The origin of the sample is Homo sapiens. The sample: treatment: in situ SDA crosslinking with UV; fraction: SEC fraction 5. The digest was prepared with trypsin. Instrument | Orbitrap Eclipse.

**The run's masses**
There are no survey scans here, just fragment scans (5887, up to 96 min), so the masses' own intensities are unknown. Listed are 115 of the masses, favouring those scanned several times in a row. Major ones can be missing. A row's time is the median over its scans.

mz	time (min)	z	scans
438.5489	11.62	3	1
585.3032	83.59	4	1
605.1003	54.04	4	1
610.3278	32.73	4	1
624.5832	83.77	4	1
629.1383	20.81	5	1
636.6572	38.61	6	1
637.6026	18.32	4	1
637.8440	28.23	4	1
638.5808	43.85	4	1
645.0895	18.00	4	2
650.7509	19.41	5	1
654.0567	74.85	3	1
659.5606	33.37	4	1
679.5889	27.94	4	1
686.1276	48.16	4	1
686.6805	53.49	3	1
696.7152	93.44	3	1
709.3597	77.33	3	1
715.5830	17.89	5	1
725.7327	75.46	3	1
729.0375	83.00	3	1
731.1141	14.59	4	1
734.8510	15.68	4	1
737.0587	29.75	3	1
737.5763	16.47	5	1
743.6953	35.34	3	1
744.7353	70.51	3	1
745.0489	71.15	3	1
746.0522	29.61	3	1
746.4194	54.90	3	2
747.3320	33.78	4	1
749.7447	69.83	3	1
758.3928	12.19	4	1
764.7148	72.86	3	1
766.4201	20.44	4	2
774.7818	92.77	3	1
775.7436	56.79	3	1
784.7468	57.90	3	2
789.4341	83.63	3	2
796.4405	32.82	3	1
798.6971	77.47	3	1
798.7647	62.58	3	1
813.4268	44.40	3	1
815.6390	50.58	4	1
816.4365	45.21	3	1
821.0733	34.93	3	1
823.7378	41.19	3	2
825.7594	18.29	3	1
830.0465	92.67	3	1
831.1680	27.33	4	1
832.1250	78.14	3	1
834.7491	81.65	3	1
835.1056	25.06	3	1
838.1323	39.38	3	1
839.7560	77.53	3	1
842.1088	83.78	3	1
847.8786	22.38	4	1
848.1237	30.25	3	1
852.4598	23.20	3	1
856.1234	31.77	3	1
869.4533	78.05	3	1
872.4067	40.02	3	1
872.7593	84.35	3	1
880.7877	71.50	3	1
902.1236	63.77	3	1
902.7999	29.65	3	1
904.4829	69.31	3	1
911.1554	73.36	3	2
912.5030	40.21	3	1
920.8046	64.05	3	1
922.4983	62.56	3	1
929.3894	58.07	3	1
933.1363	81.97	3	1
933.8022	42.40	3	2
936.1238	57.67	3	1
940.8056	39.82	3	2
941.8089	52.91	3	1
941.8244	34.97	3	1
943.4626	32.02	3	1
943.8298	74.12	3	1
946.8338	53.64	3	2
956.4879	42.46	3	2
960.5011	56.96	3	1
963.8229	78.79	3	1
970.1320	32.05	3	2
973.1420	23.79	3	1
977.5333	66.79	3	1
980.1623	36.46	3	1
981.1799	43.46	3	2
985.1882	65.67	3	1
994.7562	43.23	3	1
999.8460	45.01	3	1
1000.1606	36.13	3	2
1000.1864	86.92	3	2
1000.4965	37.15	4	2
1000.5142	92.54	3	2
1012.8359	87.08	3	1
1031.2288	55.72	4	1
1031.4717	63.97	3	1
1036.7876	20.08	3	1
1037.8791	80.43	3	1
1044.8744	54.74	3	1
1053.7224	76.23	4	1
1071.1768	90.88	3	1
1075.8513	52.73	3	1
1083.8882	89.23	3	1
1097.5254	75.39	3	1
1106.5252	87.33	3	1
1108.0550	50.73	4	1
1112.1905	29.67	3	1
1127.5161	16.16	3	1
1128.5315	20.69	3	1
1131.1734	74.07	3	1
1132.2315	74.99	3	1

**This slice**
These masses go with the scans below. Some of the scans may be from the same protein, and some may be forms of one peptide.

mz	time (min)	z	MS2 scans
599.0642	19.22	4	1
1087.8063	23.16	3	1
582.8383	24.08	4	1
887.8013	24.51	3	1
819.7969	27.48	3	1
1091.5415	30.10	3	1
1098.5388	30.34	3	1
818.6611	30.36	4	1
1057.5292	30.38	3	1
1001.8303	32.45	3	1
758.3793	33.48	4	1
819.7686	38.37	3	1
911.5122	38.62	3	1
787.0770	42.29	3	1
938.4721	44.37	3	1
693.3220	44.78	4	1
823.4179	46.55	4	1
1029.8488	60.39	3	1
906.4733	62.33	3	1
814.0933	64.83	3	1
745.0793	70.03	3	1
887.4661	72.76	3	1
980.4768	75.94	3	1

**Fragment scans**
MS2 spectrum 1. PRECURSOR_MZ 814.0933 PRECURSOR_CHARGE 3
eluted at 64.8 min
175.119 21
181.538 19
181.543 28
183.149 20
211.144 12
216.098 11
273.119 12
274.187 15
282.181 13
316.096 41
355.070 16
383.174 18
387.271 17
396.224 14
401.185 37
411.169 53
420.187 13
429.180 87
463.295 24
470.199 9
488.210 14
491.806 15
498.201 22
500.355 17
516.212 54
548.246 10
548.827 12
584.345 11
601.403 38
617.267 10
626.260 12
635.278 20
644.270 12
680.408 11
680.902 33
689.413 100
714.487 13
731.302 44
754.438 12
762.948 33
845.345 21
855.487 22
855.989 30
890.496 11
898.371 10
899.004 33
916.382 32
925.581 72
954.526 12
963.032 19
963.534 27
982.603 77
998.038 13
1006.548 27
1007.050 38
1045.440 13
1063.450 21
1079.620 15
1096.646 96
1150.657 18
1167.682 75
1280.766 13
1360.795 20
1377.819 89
Match: C[Pyro-carbamidomethyl]ATLSQSGGAFPIANGPNLTLLVR
Chance of being right: 0.70
Source protein: Ubiquitin-protein ligase E3C (UBE3C, Q15386), if the peptide is right
Interpreted peaks: 689.413 y13 2+, 1096.646 y10, 1377.819 y13, 429.180 b4, 982.603 y9, 1167.682 y11, 925.581 y8, 516.212 b5, 411.169 b4-H2O, 731.302 b7, 316.096 b3, 1007.050 y20 2+ isotope, 601.403 y5, 401.185 a4, 680.902 y13-NH3 2+, 762.948 y14 2+, 899.004 y18 2+, 916.382 b10, 855.989 y17 2+ isotope, 1006.548 y20 2+, 963.534 y19 2+ isotope, 463.295 y8 2+, 498.201 b5-H2O, 855.487 y17 2+, 175.119 y1, 845.345 b9, 1063.450 b11, 1360.795 y13-NH3, 183.149 int. PI-CO, 963.032 y19 2+, 1150.657 y11-NH3, 500.355 y4, 387.271 y3, 491.806 y9 2+, 274.187 y2, 1079.620 y10-NH3, 396.224 int. PIAN, 282.181 int. PIA, 1280.766 y12, 714.487 y6, 998.038 y20-NH3 2+, 1045.440 b11-H2O, 548.827 y10 2+, 954.526 y19-NH3 2+, 211.144 int. PI, 626.260 b6-H2O, 644.270 b6, 754.438 y14-NH3 2+, 273.119 int. QSG, 680.408 y13-H2O 2+, 216.098 int. SQ, 890.496 y18-NH3 2+, 584.345 y11 2+, 898.371 b10-H2O

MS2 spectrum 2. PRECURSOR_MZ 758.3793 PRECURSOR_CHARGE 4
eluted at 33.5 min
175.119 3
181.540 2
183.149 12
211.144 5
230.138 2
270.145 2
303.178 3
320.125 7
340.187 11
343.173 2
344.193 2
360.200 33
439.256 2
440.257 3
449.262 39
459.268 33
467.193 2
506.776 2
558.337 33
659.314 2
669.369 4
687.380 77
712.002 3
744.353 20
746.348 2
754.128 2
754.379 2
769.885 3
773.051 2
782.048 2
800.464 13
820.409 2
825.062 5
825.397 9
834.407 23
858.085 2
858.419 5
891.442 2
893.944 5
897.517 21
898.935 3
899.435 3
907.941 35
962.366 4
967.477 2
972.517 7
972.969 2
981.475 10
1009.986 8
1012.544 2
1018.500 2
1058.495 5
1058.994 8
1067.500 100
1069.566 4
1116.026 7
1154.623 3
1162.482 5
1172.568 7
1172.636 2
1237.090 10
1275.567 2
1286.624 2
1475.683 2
Match: SSLFSHSLISIHDNEFFGDPIEVVGQR
Chance of being right: 0.99
Source protein: Ubiquitin-protein ligase E3C (UBE3C, Q15386)
Interpreted peaks: 1067.500 b19 2+, 687.380 y6, 449.262 y8 2+, 907.941 b16 2+, 360.200 y3, 459.268 y4, 558.337 y5, 834.407 b15 2+, 897.517 y8, 744.353 b20 3+, 800.464 y7, 183.149 int. PI-CO, 340.187 int. PIE, 981.475 b17 2+, 1237.090 b22 2+, 825.397 b15-H2O 2+, 1009.986 b18 2+, 1058.994 b19-NH3 2+, 1172.568 b21 2+, 972.517 b9, 320.125 int. FGD, 1116.026 b20 2+, 211.144 int. PI, 825.062 b22 3+, 1058.495 b19-H2O 2+, 858.419 b23 3+ isotope, 669.369 y6-H2O, 1069.566 y10, 1154.623 b11-H2O, 899.435 b16-NH3 2+, 175.119 y1, 440.257 y8-H2O 2+, 712.002 b19 3+, 769.885 b14 2+, 303.178 y2, 898.935 b16-H2O 2+, 782.048 b21 3+, 754.128 prec-NH3 4+, 858.085 b23 3+, 754.379 prec-NH3 4+ isotope, 506.776 y9 2+, 1286.624 b23 2+, 746.348 b7, 439.256 int. PIEV, 343.173 y3-NH3, 344.193 y6 2+, 467.193 int. FFGD, 659.314 b6, 230.138 y4 2+, 1172.636 b11, 270.145 b3-H2O, 1012.544 y9, 972.969 b17-NH3 2+

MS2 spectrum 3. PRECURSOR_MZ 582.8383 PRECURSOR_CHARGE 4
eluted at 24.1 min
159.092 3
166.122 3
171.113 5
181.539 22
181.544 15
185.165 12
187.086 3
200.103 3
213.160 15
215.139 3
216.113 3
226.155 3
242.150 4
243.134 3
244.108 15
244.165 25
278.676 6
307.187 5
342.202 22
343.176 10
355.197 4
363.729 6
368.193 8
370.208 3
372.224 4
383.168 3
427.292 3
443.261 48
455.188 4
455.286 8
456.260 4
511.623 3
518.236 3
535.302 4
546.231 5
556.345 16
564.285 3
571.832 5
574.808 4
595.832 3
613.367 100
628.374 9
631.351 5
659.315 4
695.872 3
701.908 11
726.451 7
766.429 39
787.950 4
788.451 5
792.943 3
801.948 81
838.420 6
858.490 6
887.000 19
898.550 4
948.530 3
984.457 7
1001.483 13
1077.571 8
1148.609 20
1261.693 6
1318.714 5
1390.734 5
Match: VIELPVKHPELFEALGIAQPK
Chance of being right: 0.99
Source protein: 26S proteasome regulatory subunit 8 (PSMC5, P62195)
Interpreted peaks: 613.367 y6, 801.948 b14 2+, 443.261 y4, 766.429 b13 2+, 244.165 y2, 342.202 b3, 887.000 b16 2+, 556.345 y5, 213.160 b2, 185.165 a2, 701.908 b12 2+, 628.374 b11 2+, 455.286 b4, 726.451 y7, 363.729 y7 2+, 858.490 b15 2+, 278.676 y5 2+, 171.113 int. LG, 571.832 b10 2+, 307.187 y6 2+, 355.197 y3-NH3, 898.550 b8-H2O, 372.224 y3, 242.150 int. ALG, 243.134 int. IE, 792.943 b14-H2O 2+, 226.155 y2-H2O, 427.292 a4, 370.208 int. GIAQ, 215.139 int. IE-CO, 200.103 int. AQ

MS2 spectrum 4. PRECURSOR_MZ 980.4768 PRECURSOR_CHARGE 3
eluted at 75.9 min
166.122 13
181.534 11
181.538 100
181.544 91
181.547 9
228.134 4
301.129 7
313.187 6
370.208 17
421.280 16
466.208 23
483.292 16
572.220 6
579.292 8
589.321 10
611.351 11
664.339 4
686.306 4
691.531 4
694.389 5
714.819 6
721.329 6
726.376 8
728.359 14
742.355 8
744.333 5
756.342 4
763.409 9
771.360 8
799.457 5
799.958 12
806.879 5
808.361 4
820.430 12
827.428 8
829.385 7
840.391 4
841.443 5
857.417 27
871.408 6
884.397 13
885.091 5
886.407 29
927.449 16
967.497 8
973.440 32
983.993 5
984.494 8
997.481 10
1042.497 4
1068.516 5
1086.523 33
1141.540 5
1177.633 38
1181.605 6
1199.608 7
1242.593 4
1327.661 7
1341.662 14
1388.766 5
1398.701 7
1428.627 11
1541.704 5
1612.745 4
Match: INAAIQDMPESEEIAQLLSGSYIHYF
Chance of being right: 0.99
Source protein: CDK5 regulatory subunit-associated protein 3 (CDK5RAP3, Q96JB5)
Interpreted peaks: 1086.523 y9, 973.440 y8, 886.407 y7, 857.417 b8, 466.208 y3, 370.208 b4, 483.292 b5, 611.351 b6, 1428.627 b13, 742.355 y5, 579.292 y4, 726.376 b7, 1398.701 y12, 1199.608 y10, 1327.661 y11, 829.385 y6, 313.187 int. AIQ, 1181.605 y10-H2O, 572.220 int. PESEE, 1068.516 y9-H2O, 1541.704 b14, 228.134 b2, 840.391 b8-NH3, 1612.745 b15, 664.339 y11 2+

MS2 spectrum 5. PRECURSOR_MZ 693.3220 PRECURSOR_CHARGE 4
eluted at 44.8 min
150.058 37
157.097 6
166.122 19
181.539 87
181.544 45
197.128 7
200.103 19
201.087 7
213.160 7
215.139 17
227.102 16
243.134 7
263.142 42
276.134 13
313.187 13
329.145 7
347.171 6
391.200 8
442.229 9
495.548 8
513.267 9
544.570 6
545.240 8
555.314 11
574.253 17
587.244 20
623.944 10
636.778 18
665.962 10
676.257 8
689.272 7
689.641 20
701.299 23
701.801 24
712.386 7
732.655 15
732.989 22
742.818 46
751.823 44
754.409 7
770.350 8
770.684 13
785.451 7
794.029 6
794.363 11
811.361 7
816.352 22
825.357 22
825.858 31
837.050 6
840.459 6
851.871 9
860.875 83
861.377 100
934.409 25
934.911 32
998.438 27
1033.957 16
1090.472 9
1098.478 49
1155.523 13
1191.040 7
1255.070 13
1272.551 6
Match: PEEVHHGEEEVETFAFQAEIAQLM
Chance of being right: 0.99
Source protein: Heat shock protein HSP 90-beta (HSP90AB1, P08238)
Interpreted peaks: 861.377 b15 2+ isotope, 860.875 b15 2+, 1098.478 b19 2+, 742.818 b13-H2O 2+, 751.823 b13 2+, 263.142 y2, 150.058 y1, 934.911 b16 2+ isotope, 825.858 b14 2+ isotope, 998.438 b17 2+, 934.409 b16 2+, 701.801 b12 2+ isotope, 701.299 b12 2+, 825.357 b14 2+, 816.352 b14-H2O 2+, 732.989 b19 3+ isotope, 689.641 b18 3+, 587.244 b10 2+, 200.103 int. QA, 636.778 b11 2+, 574.253 b15 3+, 215.139 int. EI-CO, 227.102 b2, 1033.957 b18 2+, 732.655 b19 3+, 770.684 b20 3+ isotope, 276.134 int. FQ, 313.187 int. IAQ, 794.363 b21 3+ isotope, 665.962 b17 3+, 442.229 int. QAEI, 851.871 b15-H2O 2+, 391.200 y3, 770.350 b20 3+, 243.134 int. EI, 329.145 int. QAE, 201.087 int. AE, 1272.551 b11, 794.029 b21 3+, 347.171 int. AFQ

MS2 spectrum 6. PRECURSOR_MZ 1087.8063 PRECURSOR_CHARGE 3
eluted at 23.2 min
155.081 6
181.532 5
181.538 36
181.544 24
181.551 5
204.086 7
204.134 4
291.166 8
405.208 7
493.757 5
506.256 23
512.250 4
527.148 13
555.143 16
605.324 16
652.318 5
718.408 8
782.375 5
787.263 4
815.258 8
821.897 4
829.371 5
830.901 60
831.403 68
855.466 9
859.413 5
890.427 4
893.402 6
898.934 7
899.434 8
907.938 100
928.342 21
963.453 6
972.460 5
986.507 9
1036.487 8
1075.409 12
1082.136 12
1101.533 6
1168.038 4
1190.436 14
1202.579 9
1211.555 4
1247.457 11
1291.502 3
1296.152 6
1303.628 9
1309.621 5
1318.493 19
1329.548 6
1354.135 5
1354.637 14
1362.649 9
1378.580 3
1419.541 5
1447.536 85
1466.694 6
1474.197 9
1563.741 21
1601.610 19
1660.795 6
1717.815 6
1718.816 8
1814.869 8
Match: C[Carbamidomethyl]C[Carbamidomethyl]N[Ammonia-loss]HPYLFDGAEPGPPYTTDMHLVTNSGK
Chance of being right: 0.75
Source protein: SWI/SNF-related matrix-associated actin-dependent regulator of chromatin subfamily A member 5 (SMARCA5, O60264), if the peptide is right
Interpreted peaks: 907.938 y17 2+, 1447.536 b12, 831.403 y15 2+ isotope, 830.901 y15 2+, 506.256 y5, 928.342 b7, 1563.741 y14, 1601.610 b14, 1318.493 b11, 605.324 y6, 555.143 b4, 1190.436 b9, 1354.637 y25 2+ isotope, 527.148 a4, 1082.136 prec-NH3 3+, 1075.409 b8, 1247.457 b10, 1303.628 y12, 1202.579 y11, 855.466 y8, 986.507 y9, 718.408 y7, 899.434 y17-NH3 2+, 1814.869 y17, 1036.487 y20 2+, 291.166 y3, 815.258 b6, 1718.816 y16 isotope, 405.208 y4, 898.934 y17-H2O 2+, 963.453 y18-H2O 2+, 155.081 int. PG, 1101.533 y10, 1717.815 y16, 1466.694 y13, 1660.795 y15, 1354.135 y25 2+, 1419.541 a12, 859.413 y16 2+, 652.318 y12 2+, 493.757 y9 2+, 782.375 y14 2+, 972.460 y18 2+, 821.897 y15-H2O 2+, 204.134 y2, 787.263 a6, 512.250 int. PGPPY, 1378.580 b24 2+

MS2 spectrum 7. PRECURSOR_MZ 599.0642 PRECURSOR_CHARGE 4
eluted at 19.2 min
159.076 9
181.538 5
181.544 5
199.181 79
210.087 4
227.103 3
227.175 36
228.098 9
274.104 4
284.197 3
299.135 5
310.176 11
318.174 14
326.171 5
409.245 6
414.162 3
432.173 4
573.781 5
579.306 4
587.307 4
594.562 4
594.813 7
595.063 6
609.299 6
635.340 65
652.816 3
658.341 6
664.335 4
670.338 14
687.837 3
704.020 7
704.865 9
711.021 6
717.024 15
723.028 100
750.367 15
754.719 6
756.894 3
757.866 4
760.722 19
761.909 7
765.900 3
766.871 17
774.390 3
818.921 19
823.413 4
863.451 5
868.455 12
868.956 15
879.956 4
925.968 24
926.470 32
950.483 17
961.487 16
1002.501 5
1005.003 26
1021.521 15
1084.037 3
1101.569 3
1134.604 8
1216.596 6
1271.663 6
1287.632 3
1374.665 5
Match: LLGTSADVDIHHLASLDPEVYK
Chance of being right: 0.99
Source protein: Ubiquitin-protein ligase E3C (UBE3C, Q15386)
Interpreted peaks: 723.028 y20 3+, 199.181 a2, 635.340 y5, 227.175 b2, 926.470 y16 2+ isotope, 1005.003 y18 2+, 925.968 y16 2+, 818.921 y14 2+, 760.722 y21 3+, 950.483 y8, 961.487 y17 2+, 750.367 y6, 1021.521 y9, 868.956 y15 2+ isotope, 318.174 y5 2+, 670.338 y18 3+, 868.455 y15 2+, 310.176 y2, 704.865 y12 2+, 159.076 int. GT, 1134.604 y10, 704.020 y19 3+, 594.813 prec-NH3 4+, 658.341 b7, 595.063 prec-NH3 4+ isotope, 1271.663 y11, 409.245 y3, 863.451 y7, 326.171 int. LDP, 579.306 y15 3+, 879.956 b17 2+, 594.562 prec-H2O 4+, 274.104 int. SAD, 765.900 b15 2+, 756.894 b15-H2O 2+, 227.103 int. PE, 284.197 b3, 1084.037 y20 2+

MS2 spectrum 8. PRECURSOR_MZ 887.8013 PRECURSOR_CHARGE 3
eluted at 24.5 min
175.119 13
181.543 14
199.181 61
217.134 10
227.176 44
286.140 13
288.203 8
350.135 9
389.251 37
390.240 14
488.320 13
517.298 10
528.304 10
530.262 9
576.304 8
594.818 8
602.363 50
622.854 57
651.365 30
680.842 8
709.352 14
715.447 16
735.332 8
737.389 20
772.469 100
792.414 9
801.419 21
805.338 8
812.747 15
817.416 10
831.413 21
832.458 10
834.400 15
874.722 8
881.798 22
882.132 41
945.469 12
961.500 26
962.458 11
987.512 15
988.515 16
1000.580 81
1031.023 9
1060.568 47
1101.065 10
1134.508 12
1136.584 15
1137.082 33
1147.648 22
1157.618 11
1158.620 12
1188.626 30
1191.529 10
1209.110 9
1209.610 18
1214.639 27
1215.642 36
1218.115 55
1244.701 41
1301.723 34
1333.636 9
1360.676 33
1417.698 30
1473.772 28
Match: LIYADKQEVQGDGPFLDGINVTIR
Chance of being right: 0.99
Source protein: Ubiquitin-protein ligase E3C (UBE3C, Q15386)
Interpreted peaks: 772.469 y7, 1000.580 y9, 199.181 a2, 622.854 y11 2+, 1218.115 y22 2+, 602.363 y5, 1060.568 b9, 227.176 b2, 882.132 prec-NH3 3+, 1244.701 y11, 389.251 y3, 1301.723 y12, 1360.676 b12, 1137.082 b21 2+, 1188.626 b10, 651.365 y12 2+, 1417.698 b13, 1473.772 y14, 961.500 b8, 881.798 prec-H2O 3+, 1147.648 y10, 801.419 y15 2+, 831.413 b15 2+, 737.389 y14 2+, 1209.610 y22-NH3 2+, 715.447 y6, 1136.584 y21 2+, 390.240 b3, 709.352 b13 2+, 286.140 int. LDG, 175.119 y1, 488.320 y4, 945.469 b17 2+, 1101.065 y20 2+, 832.458 b7, 530.262 int. PFLDG, 350.135 int. YAD, 1209.110 y22-H2O 2+, 792.414 y15-H2O 2+, 594.818 b10 2+, 288.203 y2, 576.304 b5, 680.842 b12 2+

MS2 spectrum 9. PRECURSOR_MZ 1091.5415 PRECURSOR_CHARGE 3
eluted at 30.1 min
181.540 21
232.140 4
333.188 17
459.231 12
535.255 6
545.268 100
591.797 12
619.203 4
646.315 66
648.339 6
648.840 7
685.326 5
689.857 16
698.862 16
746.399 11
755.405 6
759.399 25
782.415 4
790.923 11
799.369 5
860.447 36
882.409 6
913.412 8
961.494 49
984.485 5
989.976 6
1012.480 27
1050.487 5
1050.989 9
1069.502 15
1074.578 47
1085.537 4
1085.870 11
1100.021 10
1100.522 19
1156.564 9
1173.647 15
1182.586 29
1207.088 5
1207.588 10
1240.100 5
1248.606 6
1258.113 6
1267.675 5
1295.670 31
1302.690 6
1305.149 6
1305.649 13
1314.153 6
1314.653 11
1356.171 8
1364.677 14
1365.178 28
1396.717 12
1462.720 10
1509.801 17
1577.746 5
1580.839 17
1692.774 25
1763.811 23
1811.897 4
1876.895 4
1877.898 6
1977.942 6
Match: TRSNPENNVGLITLAN[Deamidated]DC[Carbamidomethyl]EVLTTLTPDTGR
Chance of being right: 0.98
Source protein: 26S proteasome non-ATPase regulatory subunit 4 (PSMD4, P55036)
Interpreted peaks: 545.268 y5, 646.315 y6, 961.494 y9, 1074.578 y10, 860.447 y8, 1295.670 b12, 1182.586 b11, 1365.178 b25 2+ isotope, 1012.480 b9, 1692.774 y15, 759.399 y7, 1763.811 y16, 1100.522 b20 2+ isotope, 1509.801 b14, 1580.839 b15, 333.188 y3, 698.862 b13 2+, 689.857 b13-H2O 2+, 1173.647 y11, 1069.502 b10, 1364.677 b25 2+, 1305.649 b24-NH3 2+, 591.797 b11 2+, 459.231 b4, 1396.717 b13, 1085.870 prec-NH3 3+, 1314.653 b24 2+ isotope, 790.923 b15 2+, 746.399 b14-H2O 2+, 1100.021 b20 2+, 1207.588 b22 2+ isotope, 1462.720 y13, 1156.564 b21 2+, 1050.989 b19 2+ isotope, 913.412 b8, 1356.171 b25-NH3 2+, 648.840 b12 2+ isotope, 1977.942 y18, 755.405 b14 2+, 648.339 b12 2+, 1305.149 b24-H2O 2+, 535.255 b10 2+, 1302.690 y12, 1877.898 y17 isotope, 1248.606 b23-H2O 2+, 882.409 y16 2+, 1314.153 b24 2+, 1207.088 b22 2+, 685.326 b6, 799.369 b7, 1050.487 b19 2+, 1577.746 y14, 1267.675 a12, 984.485 a9, 1876.895 y17, 1085.537 prec-H2O 3+, 232.140 y2, 782.415 b15-NH3 2+

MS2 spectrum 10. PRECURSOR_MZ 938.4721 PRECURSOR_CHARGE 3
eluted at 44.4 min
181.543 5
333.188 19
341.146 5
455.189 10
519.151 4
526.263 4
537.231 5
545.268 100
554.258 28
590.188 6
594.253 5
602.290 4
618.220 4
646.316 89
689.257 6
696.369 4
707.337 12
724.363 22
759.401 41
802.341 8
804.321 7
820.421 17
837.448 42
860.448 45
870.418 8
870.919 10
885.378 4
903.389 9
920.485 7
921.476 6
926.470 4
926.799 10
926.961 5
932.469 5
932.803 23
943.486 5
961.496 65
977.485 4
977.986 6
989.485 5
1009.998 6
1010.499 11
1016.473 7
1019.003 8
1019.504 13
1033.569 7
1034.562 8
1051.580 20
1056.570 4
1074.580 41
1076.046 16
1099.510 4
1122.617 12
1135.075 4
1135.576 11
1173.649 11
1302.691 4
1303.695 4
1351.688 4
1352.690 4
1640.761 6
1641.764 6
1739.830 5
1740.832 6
Relative to scan 9, the neutral mass is about 459.21 Da lighter. The peaks in common include that scan's y5, y6, y7, y8, y9, y10, y11 and y12.
Match: PENNVGLITLANDC[Carbamidomethyl]EVLTTLTPDTGR
Chance of being right: 0.99
Source protein: 26S proteasome non-ATPase regulatory subunit 4 (PSMD4, P55036)
Interpreted peaks: 545.268 y5, 646.316 y6, 961.496 y9, 860.448 y8, 837.448 b8, 759.401 y7, 1074.580 y10, 554.258 b5, 932.803 prec-NH3 3+, 724.363 b7, 1051.580 b10, 333.188 y3, 820.421 b8-NH3, 707.337 b7-NH3, 1122.617 b11, 1173.649 y11, 455.189 b4, 1034.562 b10-NH3, 1033.569 b10-H2O, 920.485 b9-H2O, 1740.832 b16 isotope, 1641.764 b15 isotope, 921.476 b9-NH3, 1640.761 b15, 932.469 prec-H2O 3+, 537.231 b5-NH3, 1739.830 b16, 594.253 b6-NH3, 341.146 b3, 943.486 y9-H2O, 696.369 a7, 1056.570 y10-H2O, 526.263 a5, 1303.695 y12 isotope, 519.151 int. NDC[Carbamidomethyl]E, 1352.690 b13 isotope, 1351.688 b13, 1302.691 y12

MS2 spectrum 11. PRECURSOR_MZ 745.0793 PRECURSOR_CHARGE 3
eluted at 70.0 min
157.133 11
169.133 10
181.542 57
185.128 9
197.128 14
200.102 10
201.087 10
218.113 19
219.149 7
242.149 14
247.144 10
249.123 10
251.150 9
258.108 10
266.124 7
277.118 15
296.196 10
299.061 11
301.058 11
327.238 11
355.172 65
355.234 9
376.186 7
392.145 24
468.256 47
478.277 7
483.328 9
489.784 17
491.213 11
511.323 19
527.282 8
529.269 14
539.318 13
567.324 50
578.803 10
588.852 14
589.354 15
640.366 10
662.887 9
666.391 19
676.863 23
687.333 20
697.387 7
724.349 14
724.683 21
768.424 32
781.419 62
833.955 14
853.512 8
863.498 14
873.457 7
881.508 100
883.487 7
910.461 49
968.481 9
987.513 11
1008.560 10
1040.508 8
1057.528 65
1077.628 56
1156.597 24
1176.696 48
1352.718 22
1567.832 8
Match: ALGLGVEQLPVVFEDVVLHQA
Chance of being right: 0.99
Source protein: Fatty acid synthase (FASN, P49327)
Interpreted peaks: 881.508 b9, 355.172 y3, 1057.528 y9, 781.419 y7, 1077.628 b11, 567.324 y5, 910.461 y8, 1176.696 b12, 468.256 y4, 768.424 b8, 392.145 int. FED, 1156.597 y10, 676.863 y12 2+, 1352.718 y12, 687.333 int. PVVFED, 511.323 b6, 666.391 y6, 218.113 y2, 277.118 int. FE, 529.269 y9 2+, 197.128 int. PV, 863.498 b9-H2O, 242.149 b3, 157.133 a2, 327.238 a4, 491.213 int. VFED, 200.102 y2-H2O, 247.144 int. VF, 249.123 int. FE-CO, 1008.560 b19 2+, 169.133 int. PV-CO, 640.366 b7, 258.108 int. EQ, 578.803 y10 2+, 296.196 int. PVV, 201.087 y2-NH3, 251.150 int. LH, 355.234 b4, 483.328 a6, 185.128 b2, 1567.832 b15, 853.512 a9, 1040.508 y9-NH3, 219.149 int. VF-CO, 478.277 int. VLHQ, 376.186 int. VFE, 266.124 int. HQ

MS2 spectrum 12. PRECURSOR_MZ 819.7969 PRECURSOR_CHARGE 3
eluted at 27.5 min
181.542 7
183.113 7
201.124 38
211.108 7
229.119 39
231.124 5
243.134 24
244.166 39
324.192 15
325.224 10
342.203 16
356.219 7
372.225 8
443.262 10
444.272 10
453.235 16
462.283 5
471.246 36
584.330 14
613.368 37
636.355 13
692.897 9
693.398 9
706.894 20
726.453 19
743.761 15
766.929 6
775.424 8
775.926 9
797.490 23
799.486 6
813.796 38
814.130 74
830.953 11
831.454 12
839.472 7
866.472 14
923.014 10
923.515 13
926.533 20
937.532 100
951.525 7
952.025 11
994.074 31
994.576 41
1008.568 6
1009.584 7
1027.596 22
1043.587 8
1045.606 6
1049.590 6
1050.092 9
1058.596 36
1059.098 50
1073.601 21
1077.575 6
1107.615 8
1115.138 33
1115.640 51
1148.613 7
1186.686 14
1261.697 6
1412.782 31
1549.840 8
Relative to scan 3, the neutral mass is about 129.04 Da heavier. The peaks in common include scan 3's y2, y3, y4, y6 and y7. Moved by the same mass, divided by the ion's charge: that scan's b2 to 342.203 (b3 here), b3 to 471.246 (b4 here), b4 to 584.330 (b5 here), b10 2+ to 636.355 (b11 2+ here), b11 2+ to 692.897 (b12 2+ here).
Match: EVIELPVKHPELFEALGIAQPK
Chance of being right: 0.99
Source protein: 26S proteasome regulatory subunit 8 (PSMC5, P62195)
Interpreted peaks: 937.532 y17 2+, 814.130 prec-NH3 3+, 1115.640 y20 2+ isotope, 1059.098 y19 2+ isotope, 994.576 y18 2+ isotope, 244.166 y2, 229.119 b2, 813.796 prec-H2O 3+, 201.124 a2, 613.368 y6, 471.246 b4, 1058.596 y19 2+, 1115.138 y20 2+, 1412.782 y13, 994.074 y18 2+, 243.134 int. IE, 797.490 y8, 1027.596 b9-H2O, 1073.601 y10, 706.894 y13 2+, 926.533 y9, 726.453 y7, 342.203 b3, 453.235 b4-H2O, 324.192 b3-H2O, 743.761 y20 3+, 866.472 b15 2+, 1186.686 y11, 584.330 b5, 636.355 b11 2+, 923.515 b16 2+ isotope, 831.454 b14 2+ isotope, 952.025 b17 2+ isotope, 830.953 b14 2+, 325.224 int. PVK, 923.014 b16 2+, 443.262 y4, 1050.092 y19-NH3 2+, 693.398 b12 2+ isotope, 692.897 b12 2+, 775.926 y14 2+ isotope, 775.424 y14 2+, 372.225 y3, 1107.615 b20 2+, 1549.840 y14, 1043.587 b19 2+, 951.525 b17 2+, 839.472 y15 2+, 211.108 b2-H2O, 356.219 int. IEL, 1049.590 y19-H2O 2+, 1045.606 b9, 462.283 int. PVKH

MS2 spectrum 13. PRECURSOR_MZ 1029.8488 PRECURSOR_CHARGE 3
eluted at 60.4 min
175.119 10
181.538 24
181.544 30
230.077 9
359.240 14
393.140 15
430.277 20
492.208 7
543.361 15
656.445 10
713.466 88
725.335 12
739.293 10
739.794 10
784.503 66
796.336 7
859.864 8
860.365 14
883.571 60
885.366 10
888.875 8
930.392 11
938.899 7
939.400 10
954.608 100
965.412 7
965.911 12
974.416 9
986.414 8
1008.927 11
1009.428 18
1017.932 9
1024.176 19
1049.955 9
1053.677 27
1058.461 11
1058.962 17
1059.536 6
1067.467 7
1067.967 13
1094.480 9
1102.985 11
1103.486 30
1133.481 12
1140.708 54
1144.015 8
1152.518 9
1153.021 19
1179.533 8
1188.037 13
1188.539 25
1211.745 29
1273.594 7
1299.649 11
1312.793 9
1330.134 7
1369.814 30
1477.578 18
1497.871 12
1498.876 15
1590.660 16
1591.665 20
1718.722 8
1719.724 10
Match: YRNQYC[Carbamidomethyl]TFNDDIQGTASVAVAGLLAALR
Chance of being right: 0.99
Source protein: NADP-dependent malic enzyme (ME1, P48163)
Interpreted peaks: 954.608 y10, 713.466 y7, 784.503 y8, 883.571 y9, 1140.708 y12, 1369.814 y15, 1211.745 y13, 1053.677 y11, 1188.539 b21 2+ isotope, 430.277 y4, 1591.665 b12 isotope, 1153.021 b20 2+ isotope, 1024.176 prec-NH3 3+, 1477.578 b11, 1009.428 b17-NH3 2+, 1058.962 b18-NH3 2+, 1590.660 b12, 543.361 y5, 1498.876 y16 isotope, 860.365 b13 2+ isotope, 359.240 y3, 1188.037 b21 2+, 1067.967 b18 2+ isotope, 1133.481 b8, 725.335 b5, 965.911 b16-NH3 2+, 1497.871 y16, 1008.927 b17-H2O 2+, 1102.985 b19 2+, 1058.461 b18-H2O 2+, 930.392 b15-NH3 2+, 1719.724 b13 isotope, 739.794 b11 2+ isotope, 885.366 b6, 739.293 b11 2+, 175.119 y1, 656.445 y6, 939.400 b15 2+ isotope, 974.416 b16 2+, 1312.793 y14, 230.077 int. ND, 1152.518 b20 2+, 1017.932 b17 2+, 1094.480 b19-NH3 2+, 1179.533 b21-NH3 2+, 859.864 b13 2+, 1718.722 b13, 986.414 b7, 1144.015 b20-NH3 2+, 938.899 b15 2+, 965.412 b16-H2O 2+, 1067.467 b18 2+

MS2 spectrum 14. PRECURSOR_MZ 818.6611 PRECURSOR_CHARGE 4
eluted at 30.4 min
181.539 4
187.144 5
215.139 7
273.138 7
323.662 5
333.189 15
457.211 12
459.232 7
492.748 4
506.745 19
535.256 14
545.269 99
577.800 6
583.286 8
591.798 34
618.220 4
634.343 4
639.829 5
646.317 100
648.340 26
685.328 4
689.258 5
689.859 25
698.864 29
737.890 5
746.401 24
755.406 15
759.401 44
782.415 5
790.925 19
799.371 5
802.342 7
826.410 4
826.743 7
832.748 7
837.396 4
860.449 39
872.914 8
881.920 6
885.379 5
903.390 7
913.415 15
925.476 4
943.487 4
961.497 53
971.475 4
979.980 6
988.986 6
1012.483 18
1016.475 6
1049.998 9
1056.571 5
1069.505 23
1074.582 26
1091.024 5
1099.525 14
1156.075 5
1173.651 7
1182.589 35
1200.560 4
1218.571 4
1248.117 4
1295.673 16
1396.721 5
Against scan 9, the neutral mass is about 0.99 Da lighter. The peaks in common include that scan's y3, y5, y6, y7, y8, y9, y10 and y11. Shifted by that mass, divided by the ion's charge: scan 9's b19 2+ to 1049.998, b20 2+ to 1099.525, b21 2+ to 1156.075, y16 2+ to 881.920.
Match: TRSNPENNVGLITLANDC[Carbamidomethyl]EVLTTLTPDTGR
Chance of being right: 0.99
Source protein: 26S proteasome non-ATPase regulatory subunit 4 (PSMD4, P55036)
Interpreted peaks: 646.317 y6, 545.269 y5, 961.497 y9, 759.401 y7, 860.449 y8, 1182.589 b11, 591.798 b11 2+, 698.864 b13 2+, 648.340 b12 2+, 1074.582 y10, 689.859 b13-H2O 2+, 746.401 b14-H2O 2+, 1069.505 b10, 506.745 b9 2+, 790.925 b15 2+, 1012.483 b9, 1295.673 b12, 913.415 b8, 755.406 b14 2+, 333.189 y3, 535.256 b10 2+, 1099.525 b20 2+, 457.211 b8 2+, 1049.998 b19 2+, 583.286 b11-NH3 2+, 872.914 y16-H2O 2+, 459.232 b4, 273.138 y5 2+, 215.139 int. IT, 1173.651 y11, 979.980 y18-H2O 2+, 988.986 y18 2+, 881.920 y16 2+, 639.829 b12-NH3 2+, 1056.571 y10-H2O, 187.144 int. IT-CO, 1396.721 b13, 799.371 b7, 1091.024 b20-NH3 2+, 782.415 b15-NH3 2+, 1156.075 b21 2+, 323.662 y6 2+, 685.328 b6, 837.396 y15-H2O 2+, 943.487 y9-H2O, 1248.117 b23-H2O 2+

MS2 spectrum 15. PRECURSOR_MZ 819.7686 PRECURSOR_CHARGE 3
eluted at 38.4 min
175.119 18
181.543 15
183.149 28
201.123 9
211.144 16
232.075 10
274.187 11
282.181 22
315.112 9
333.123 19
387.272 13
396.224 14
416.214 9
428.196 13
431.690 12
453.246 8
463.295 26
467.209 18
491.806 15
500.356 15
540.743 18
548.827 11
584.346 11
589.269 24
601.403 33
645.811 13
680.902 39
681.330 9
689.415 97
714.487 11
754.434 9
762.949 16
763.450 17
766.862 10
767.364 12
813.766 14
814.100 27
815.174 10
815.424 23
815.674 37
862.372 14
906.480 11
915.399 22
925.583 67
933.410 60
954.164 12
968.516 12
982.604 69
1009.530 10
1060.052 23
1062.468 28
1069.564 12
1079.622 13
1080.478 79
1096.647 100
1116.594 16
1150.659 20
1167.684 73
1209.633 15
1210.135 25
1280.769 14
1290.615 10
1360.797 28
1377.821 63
Match: C[Carbamidomethyl]ATLSQSGGAFPIANGPNLTLLVR
Chance of being right: 0.99
Source protein: Ubiquitin-protein ligase E3C (UBE3C, Q15386)
Interpreted peaks: 1096.647 y10, 689.415 y13 2+, 1080.478 b11, 1167.684 y11, 982.604 y9, 925.583 y8, 1377.821 y13, 933.410 b10, 680.902 y13-NH3 2+, 601.403 y5, 1360.797 y13-NH3, 183.149 int. PI-CO, 1062.468 b11-H2O, 814.100 prec-NH3 3+, 463.295 y8 2+, 282.181 int. PIA, 915.399 b10-H2O, 1150.659 y11-NH3, 333.123 b3, 175.119 y1, 763.450 y14 2+ isotope, 211.144 int. PI, 762.949 y14 2+, 500.356 y4, 491.806 y9 2+, 862.372 b9, 1280.769 y12, 396.224 int. PIAN, 813.766 prec-H2O 3+, 387.272 y3, 428.196 b4-H2O, 1079.622 y10-NH3, 548.827 y10 2+, 714.487 y6, 274.187 y2, 584.346 y11 2+, 1290.615 b13, 232.075 b2, 201.123 int. LS, 315.112 b3-H2O, 416.214 int. LSQS, 754.434 y14-NH3 2+, 453.246 int. PIANG

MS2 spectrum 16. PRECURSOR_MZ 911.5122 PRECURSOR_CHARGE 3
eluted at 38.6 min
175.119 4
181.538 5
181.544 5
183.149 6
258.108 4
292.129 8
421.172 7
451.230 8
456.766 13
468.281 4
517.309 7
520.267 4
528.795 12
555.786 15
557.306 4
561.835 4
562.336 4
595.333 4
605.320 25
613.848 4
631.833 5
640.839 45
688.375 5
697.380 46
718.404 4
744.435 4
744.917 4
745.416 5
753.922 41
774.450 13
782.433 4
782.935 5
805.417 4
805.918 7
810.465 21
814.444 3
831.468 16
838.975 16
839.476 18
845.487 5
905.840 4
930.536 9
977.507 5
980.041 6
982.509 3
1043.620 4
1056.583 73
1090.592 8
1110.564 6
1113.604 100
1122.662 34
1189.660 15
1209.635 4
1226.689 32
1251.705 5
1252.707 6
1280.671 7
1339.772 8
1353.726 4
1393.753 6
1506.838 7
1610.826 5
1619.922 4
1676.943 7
Match: ATGNARPTGGVGAVALLIGPNAPLIFER
Chance of being right: 0.90
Source protein: Hydroxymethylglutaryl-CoA synthase, cytoplasmic (HMGCS1, Q01581)
Interpreted peaks: 1113.604 y10, 1056.583 y9, 697.380 b16 2+, 640.839 b15 2+, 753.922 b17 2+, 1226.689 y11, 605.320 b14 2+, 810.465 b18 2+, 839.476 b19 2+ isotope, 838.975 b19 2+, 555.786 b13 2+, 774.450 y6, 528.795 y9 2+, 451.230 y3, 1339.772 y12, 1676.943 b19, 1506.838 b17, 1280.671 b15, 1393.753 b16, 1110.564 b13, 980.041 b22 2+, 688.375 b16-H2O 2+, 631.833 b15-H2O 2+, 745.416 b17-NH3 2+, 845.487 y7, 1209.635 b14, 744.917 b17-H2O 2+, 1619.922 b18, 905.840 prec-NH3 3+, 520.267 b12 2+, 557.306 y10 2+, 175.119 y1, 613.848 y11 2+, 982.509 b11

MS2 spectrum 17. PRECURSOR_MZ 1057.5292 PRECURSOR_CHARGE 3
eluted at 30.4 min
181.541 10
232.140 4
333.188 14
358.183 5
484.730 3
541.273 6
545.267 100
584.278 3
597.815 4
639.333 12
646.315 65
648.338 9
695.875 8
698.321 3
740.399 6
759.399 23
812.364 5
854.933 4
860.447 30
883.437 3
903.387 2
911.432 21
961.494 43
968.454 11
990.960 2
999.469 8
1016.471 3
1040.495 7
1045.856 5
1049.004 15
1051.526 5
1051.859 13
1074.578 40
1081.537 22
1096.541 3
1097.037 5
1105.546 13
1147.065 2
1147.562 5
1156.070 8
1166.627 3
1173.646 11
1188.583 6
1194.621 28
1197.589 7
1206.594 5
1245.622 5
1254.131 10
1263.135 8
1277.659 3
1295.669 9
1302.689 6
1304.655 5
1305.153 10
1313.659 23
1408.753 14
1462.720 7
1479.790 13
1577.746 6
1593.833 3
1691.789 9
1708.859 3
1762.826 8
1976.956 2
Relative to scan 14, the neutral mass is about 101.05 Da lighter. Shared peaks include scan 14's y3, y5, y6, y7, y8, y9, y10 and y11. Moved by the same mass: that scan's b4 to 358.183 (b3 here), b6 to 584.278 (b5 here), b7 to 698.321 (b6 here), b8 to 812.364 (b7 here), b9 to 911.432 (b8 here).
Match: RSNPENNVGLITLANDC[Carbamidomethyl]EVLTTLTPDTGR
Chance of being right: 0.99
Source protein: 26S proteasome non-ATPase regulatory subunit 4 (PSMD4, P55036)
Interpreted peaks: 545.267 y5, 646.315 y6, 961.494 y9, 1074.578 y10, 860.447 y8, 1194.621 b11, 759.399 y7, 1313.659 b24 2+, 1081.537 b10, 911.432 b8, 1049.004 b19 2+, 1408.753 b13, 333.188 y3, 1051.859 prec-NH3 3+, 1105.546 b20 2+, 1479.790 b14, 639.333 b12-H2O 2+, 1173.646 y11, 968.454 b9, 1254.131 b23-H2O 2+, 1305.153 b24-NH3 2+, 1295.669 b12, 648.338 b12 2+, 1691.789 y15, 1762.826 y16, 695.875 b13-H2O 2+, 999.469 b18 2+, 1156.070 b21 2+, 1263.135 b23 2+, 1197.589 b22-H2O 2+, 1462.720 y13, 1040.495 b19-NH3 2+, 541.273 b10 2+, 1302.689 y12, 740.399 b14 2+, 1577.746 y14, 1147.562 b21-NH3 2+, 812.364 b7, 1051.526 prec-H2O 3+, 1097.037 b20-NH3 2+, 1206.594 b22 2+, 1304.655 b24-H2O 2+, 358.183 b3, 597.815 b11 2+, 232.140 y2, 854.933 b16 2+, 698.321 b6, 1166.627 a11, 883.437 a8, 1277.659 b12-H2O, 1708.859 b16, 584.278 b5, 1593.833 b15, 484.730 b9 2+, 1096.541 b20-H2O 2+, 1147.065 b21-H2O 2+, 1976.956 y18, 990.960 b18-NH3 2+

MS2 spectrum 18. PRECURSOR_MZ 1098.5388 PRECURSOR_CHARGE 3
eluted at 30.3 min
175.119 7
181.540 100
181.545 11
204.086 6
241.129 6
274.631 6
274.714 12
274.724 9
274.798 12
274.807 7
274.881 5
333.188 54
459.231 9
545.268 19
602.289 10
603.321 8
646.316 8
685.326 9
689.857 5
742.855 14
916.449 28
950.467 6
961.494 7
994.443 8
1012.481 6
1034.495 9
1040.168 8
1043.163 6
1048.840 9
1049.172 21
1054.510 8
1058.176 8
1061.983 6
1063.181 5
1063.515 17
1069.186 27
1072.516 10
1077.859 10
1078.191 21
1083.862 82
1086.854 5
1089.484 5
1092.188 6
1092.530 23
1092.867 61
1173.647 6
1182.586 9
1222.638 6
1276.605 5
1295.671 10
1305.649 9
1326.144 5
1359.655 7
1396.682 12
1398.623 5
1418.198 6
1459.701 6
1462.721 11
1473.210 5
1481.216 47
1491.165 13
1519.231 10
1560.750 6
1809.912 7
Match: TRSNPENNVGLITLANDC[Carbamidomethyl]EVLTTLTPDTGR with a sodium ion in place of a proton (+21.982 Da); the site is not settled
Chance of being right: 0.40
Source protein: 26S proteasome non-ATPase regulatory subunit 4 (PSMD4, P55036), if the peptide is right
Interpreted peaks: 1092.867 prec-NH3 3+, 333.188 y3, 1481.216 b27 2+, 916.449 b17 2+, 1092.530 prec-H2O 3+, 545.268 y5, 1462.721 y13, 1295.671 b12, 685.326 b6, 1182.586 b11, 459.231 b4, 646.316 y6, 175.119 y1, 961.494 y9, 1418.198 y26 2+, 1012.481 b9, 1173.647 y11, 241.129 b2-NH3, 689.857 b13-H2O 2+

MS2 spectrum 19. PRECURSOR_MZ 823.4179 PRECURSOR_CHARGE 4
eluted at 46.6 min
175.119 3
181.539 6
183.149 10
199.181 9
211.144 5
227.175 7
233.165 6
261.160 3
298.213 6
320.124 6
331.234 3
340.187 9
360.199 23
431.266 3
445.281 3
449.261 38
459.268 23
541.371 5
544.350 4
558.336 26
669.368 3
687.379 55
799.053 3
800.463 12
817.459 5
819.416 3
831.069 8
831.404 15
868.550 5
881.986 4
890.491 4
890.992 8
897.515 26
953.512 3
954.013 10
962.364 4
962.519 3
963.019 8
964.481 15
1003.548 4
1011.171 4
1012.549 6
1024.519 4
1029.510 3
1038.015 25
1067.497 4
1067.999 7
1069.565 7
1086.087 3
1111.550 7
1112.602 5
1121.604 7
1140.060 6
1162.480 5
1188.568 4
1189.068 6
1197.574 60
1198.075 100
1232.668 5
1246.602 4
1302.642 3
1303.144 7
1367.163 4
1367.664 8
Against scan 2, this peptide measures about 260.15 Da heavier. Recurring here: that scan's y4, y5, y6, y7, y8, y8 2+, y9 and y10. Moved by the same mass, divided by the ion's charge: scan 2's b9 to 1232.668 (b11 here), b15 2+ to 964.481 (b17 2+ here), b16 2+ to 1038.015 (b18 2+ here), b17 2+ to 1111.550 (b19 2+ here), b18 2+ to 1140.060 (b20 2+ here).
Match: LFSSLFSHSLISIHDNEFFGDPIEVVGQR
Chance of being right: 0.90
Source protein: Ubiquitin-protein ligase E3C (UBE3C, Q15386)
Interpreted peaks: 1198.075 b21 2+ isotope, 1197.574 b21 2+, 687.379 y6, 449.261 y8 2+, 558.336 y5, 897.515 y8, 1038.015 b18 2+, 360.199 y3, 459.268 y4, 964.481 b17 2+, 831.404 b22 3+ isotope, 800.463 y7, 183.149 int. PI-CO, 340.187 int. PIE, 199.181 int. LI-CO, 831.069 b22 3+, 1367.664 b24 2+ isotope, 227.175 int. LI, 1111.550 b19 2+, 1303.144 b23 2+ isotope, 1069.565 y10, 233.165 a2, 1189.068 b21-NH3 2+, 1140.060 b20 2+, 1012.549 y9, 320.124 int. FGD, 1232.668 b11, 211.144 int. PI, 1367.163 b24 2+, 1188.568 b21-H2O 2+, 261.160 b2, 669.368 y6-H2O, 1302.642 b23 2+, 1029.510 b18-NH3 2+, 175.119 y1

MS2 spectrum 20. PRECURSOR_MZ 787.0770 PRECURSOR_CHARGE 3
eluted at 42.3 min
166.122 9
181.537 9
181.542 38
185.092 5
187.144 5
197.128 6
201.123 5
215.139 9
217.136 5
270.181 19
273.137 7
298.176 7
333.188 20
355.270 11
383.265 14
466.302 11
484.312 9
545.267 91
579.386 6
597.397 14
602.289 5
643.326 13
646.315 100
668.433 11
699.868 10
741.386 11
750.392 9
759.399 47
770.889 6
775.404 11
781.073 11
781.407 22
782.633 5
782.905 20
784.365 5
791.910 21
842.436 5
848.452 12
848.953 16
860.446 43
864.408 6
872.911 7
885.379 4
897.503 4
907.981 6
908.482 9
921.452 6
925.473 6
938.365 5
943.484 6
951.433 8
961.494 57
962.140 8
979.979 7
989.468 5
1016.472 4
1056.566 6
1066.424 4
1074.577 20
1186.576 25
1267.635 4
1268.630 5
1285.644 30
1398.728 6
Relative to scan 10, this peptide measures about 454.19 Da lighter. Shared peaks include that scan's y3, y5, y6, y7, y8, y9 and y10. Moved by the same mass: scan 10's b7 to 270.181 (b3 here), b8 to 383.265 (b4 here), b10 to 597.397 (b6 here), b11 to 668.433 (b7 here), b13 to 897.503 (b9 here).
Match: VGLITLANDC[Carbamidomethyl]EVLTTLTPDTGR
Chance of being right: 0.99
Source protein: 26S proteasome non-ATPase regulatory subunit 4 (PSMD4, P55036)
Interpreted peaks: 646.315 y6, 545.267 y5, 961.494 y9, 759.399 y7, 860.446 y8, 1285.644 b12, 1186.576 b11, 781.407 prec-NH3 3+, 333.188 y3, 1074.577 y10, 270.181 b3, 383.265 b4, 597.397 b6, 741.386 y7-H2O, 355.270 a4, 668.433 b7, 781.073 prec-H2O 3+, 466.302 b5-H2O, 484.312 b5, 215.139 int. IT, 872.911 y16-H2O 2+, 979.979 y18-H2O 2+, 273.137 y5 2+, 579.386 b6-H2O, 1398.728 b13, 943.484 y9-H2O, 1056.566 y10-H2O, 197.128 int. IT-H2O, 187.144 int. IT-CO, 1268.630 b12-H2O isotope, 842.436 y8-H2O, 1267.635 b12-H2O, 897.503 b9

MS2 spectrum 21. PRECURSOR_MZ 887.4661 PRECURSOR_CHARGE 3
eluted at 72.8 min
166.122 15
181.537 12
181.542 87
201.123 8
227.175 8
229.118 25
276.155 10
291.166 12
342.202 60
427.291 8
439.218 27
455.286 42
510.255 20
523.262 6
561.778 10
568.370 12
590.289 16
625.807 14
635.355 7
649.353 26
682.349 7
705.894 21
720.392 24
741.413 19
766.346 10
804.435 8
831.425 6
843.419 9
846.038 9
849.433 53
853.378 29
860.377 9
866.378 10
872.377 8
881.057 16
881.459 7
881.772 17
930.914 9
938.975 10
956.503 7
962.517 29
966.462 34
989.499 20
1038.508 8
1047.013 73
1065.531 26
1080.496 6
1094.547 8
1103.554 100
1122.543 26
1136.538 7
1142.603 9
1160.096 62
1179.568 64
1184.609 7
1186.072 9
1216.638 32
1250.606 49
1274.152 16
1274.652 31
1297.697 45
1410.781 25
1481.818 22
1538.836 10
Match: LWKAHEGWGGGAKRPLGDPAWSGVK
Chance of being right: 0.60
Source protein: Putative uncharacterized protein encoded by ZNF503-AS2 (ZNF503-AS2, A6NEH8), if the peptide is right
Interpreted peaks: 1179.568 b11, 1250.606 b12, 1274.652 y24 2+ isotope, 1122.543 b10, 1065.531 b9, 1410.781 y13, 1481.818 y14, 705.894 y13 2+, 741.413 y14 2+, 590.289 b11 2+, 1274.152 y24 2+, 625.807 b12 2+, 561.778 b10 2+, 1538.836 y15, 1094.547 a10, 881.459 prec-H2O 3+

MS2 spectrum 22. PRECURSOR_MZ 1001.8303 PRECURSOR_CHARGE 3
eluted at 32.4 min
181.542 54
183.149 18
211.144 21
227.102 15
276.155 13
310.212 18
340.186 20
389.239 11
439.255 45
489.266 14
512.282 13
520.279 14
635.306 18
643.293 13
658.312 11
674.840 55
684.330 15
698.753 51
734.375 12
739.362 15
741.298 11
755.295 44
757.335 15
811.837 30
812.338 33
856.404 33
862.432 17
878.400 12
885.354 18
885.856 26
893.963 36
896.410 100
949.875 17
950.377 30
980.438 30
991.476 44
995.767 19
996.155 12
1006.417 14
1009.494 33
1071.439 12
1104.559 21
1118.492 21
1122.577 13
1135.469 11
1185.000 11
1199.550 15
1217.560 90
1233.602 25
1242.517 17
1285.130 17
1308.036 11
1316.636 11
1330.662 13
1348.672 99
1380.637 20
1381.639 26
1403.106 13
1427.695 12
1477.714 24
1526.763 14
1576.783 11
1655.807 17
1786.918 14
Match: YASIC[Carbamidomethyl]QQN[Ammonia-loss]GIVPIVEPEILPDGDHDLK
Chance of being right: 0.25
Competing matches: YASIC[Carbamidomethyl]Q[Ammonia-loss]QNGIVPIVEPEILPDGDHDLK (0.05); YASIC[Carbamidomethyl]QQ[Ammonia-loss]NGIVPIVEPEILPDGDHDLK (0.05)
Localization is not certain.
Source protein: Fructose-bisphosphate aldolase A (ALDOA, P04075) (or a close relative), if the peptide is right
Interpreted peaks (first sequence): 896.410 y8, 1348.672 y12, 1217.560 b11, 674.840 y12 2+, 439.255 int. PIVE, 991.476 y9-H2O, 893.963 y16 2+, 1009.494 y9, 1233.602 y11-H2O, 1477.714 y13, 1118.492 b10, 1104.559 y10-H2O, 211.144 int. PI, 340.186 int. PEI, 183.149 int. PI-CO, 310.212 int. IVP, 1285.130 y23 2+, 1655.807 b15, 227.102 int. EP, 684.330 y6, 739.362 y13 2+, 1199.550 b11-H2O, 1786.918 y16, 1526.763 b14, 1122.577 y10, 1330.662 y12-H2O, 512.282 y4, 878.400 y8-H2O, 996.155 prec-NH3 3+, 1427.695 b13, 1576.783 y14

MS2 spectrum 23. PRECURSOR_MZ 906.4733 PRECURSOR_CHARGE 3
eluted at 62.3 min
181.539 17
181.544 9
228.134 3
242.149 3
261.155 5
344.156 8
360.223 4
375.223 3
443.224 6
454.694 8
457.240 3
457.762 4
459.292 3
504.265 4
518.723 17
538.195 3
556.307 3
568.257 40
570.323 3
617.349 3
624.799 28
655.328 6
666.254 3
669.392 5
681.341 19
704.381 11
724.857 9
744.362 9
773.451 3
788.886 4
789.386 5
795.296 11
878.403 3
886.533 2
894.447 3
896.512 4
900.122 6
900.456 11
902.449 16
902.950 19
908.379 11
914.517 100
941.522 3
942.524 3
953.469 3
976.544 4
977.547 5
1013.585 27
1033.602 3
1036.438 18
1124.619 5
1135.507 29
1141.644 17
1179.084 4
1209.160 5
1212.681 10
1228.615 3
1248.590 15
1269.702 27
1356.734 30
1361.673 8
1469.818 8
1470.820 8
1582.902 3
Match: M[Oxidation]FDQQEIQVLISGAQVPISLEDLK
Chance of being right: 0.99
Source protein: Ubiquitin-protein ligase E3C (UBE3C, Q15386)
Interpreted peaks: 914.517 y8, 1356.734 y13, 1135.507 b9, 1269.702 y12, 1013.585 y9, 1036.438 b8, 1141.644 y10, 1248.590 b10, 908.379 b7, 795.296 b6, 704.381 y6, 1212.681 y11, 1361.673 b11, 1470.820 y14 isotope, 344.156 int. SGAQ, 1469.818 y14, 655.328 int. PISLED, 1124.619 y10-NH3, 896.512 y8-H2O, 504.265 y4, 457.762 y8 2+, 538.195 b4, 617.349 y5, 666.254 b5, 375.223 y3, 242.149 int. IQ, 228.134 int. QV, 1582.902 y15

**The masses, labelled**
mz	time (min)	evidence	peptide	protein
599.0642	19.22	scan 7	LLGTSADVDIHHLASLDPEVYK	UBE3C
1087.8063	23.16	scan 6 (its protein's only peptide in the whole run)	C[Carbamidomethyl]C[Carbamidomethyl]N[Ammonia-loss]HPYLFDGAEPGPPYTTDMHLVTNSGK (uncertain)	SMARCA5, if the peptide is right (rests on one peptide)
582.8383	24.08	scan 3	VIELPVKHPELFEALGIAQPK	PSMC5
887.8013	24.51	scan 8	LIYADKQEVQGDGPFLDGINVTIR	UBE3C
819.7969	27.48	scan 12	EVIELPVKHPELFEALGIAQPK	PSMC5
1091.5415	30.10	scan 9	TRSNPENNVGLITLAN[Deamidated]DC[Carbamidomethyl]EVLTTLTPDTGR	PSMD4
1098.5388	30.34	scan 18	TRSNPENNVGLITLANDC[Carbamidomethyl]EVLTTLTPDTGR, carrying a sodium ion in place of a proton (+21.982 Da) at an undetermined site (only a guess)	PSMD4, if the peptide is right
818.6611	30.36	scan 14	TRSNPENNVGLITLANDC[Carbamidomethyl]EVLTTLTPDTGR	PSMD4
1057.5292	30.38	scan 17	RSNPENNVGLITLANDC[Carbamidomethyl]EVLTTLTPDTGR	PSMD4
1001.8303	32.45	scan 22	YASIC[Carbamidomethyl]QQN[Ammonia-loss]GIVPIVEPEILPDGDHDLK (only a guess)	ALDOA (or a close relative), if the peptide is right
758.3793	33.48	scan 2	SSLFSHSLISIHDNEFFGDPIEVVGQR	UBE3C
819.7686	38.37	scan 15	C[Carbamidomethyl]ATLSQSGGAFPIANGPNLTLLVR	UBE3C
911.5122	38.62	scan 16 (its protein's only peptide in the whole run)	ATGNARPTGGVGAVALLIGPNAPLIFER	HMGCS1 (rests on one peptide)
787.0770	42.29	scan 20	VGLITLANDC[Carbamidomethyl]EVLTTLTPDTGR	PSMD4
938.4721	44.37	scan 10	PENNVGLITLANDC[Carbamidomethyl]EVLTTLTPDTGR	PSMD4
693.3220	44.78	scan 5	PEEVHHGEEEVETFAFQAEIAQLM	HSP90AB1
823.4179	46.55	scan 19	LFSSLFSHSLISIHDNEFFGDPIEVVGQR	UBE3C
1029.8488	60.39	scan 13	YRNQYC[Carbamidomethyl]TFNDDIQGTASVAVAGLLAALR	ME1
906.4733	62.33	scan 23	M[Oxidation]FDQQEIQVLISGAQVPISLEDLK	UBE3C
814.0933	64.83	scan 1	C[Pyro-carbamidomethyl]ATLSQSGGAFPIANGPNLTLLVR (uncertain)	UBE3C, if the peptide is right
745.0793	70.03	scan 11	ALGLGVEQLPVVFEDVVLHQA	FASN
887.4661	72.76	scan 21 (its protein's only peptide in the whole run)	LWKAHEGWGGGAKRPLGDPAWSGVK (uncertain)	ZNF503-AS2, if the peptide is right (rests on one peptide)
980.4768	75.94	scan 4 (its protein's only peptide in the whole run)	INAAIQDMPESEEIAQLLSGSYIHYF	CDK5RAP3 (rests on one peptide)

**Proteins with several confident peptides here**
- Scans 2, 7, 8, 15, 19 and 23: 6 peptides of Ubiquitin-protein ligase E3C (UBE3C, Q15386). These scans cover residues 76-99, 502-530, 705-728, 847-868 and 954-977 of its 1083 residues. Scan 1 may belong here too.
- Scans 3 and 12: 2 peptides of 26S proteasome regulatory subunit 8 (PSMC5, P62195). These scans cover residues 163-184 of its 406 residues.
- Scans 9, 10, 14, 17 and 20: 4 peptides of 26S proteasome non-ATPase regulatory subunit 4 (PSMD4, P55036). These scans cover residues 41-70 of its 377 residues. Scan 18 may belong here too.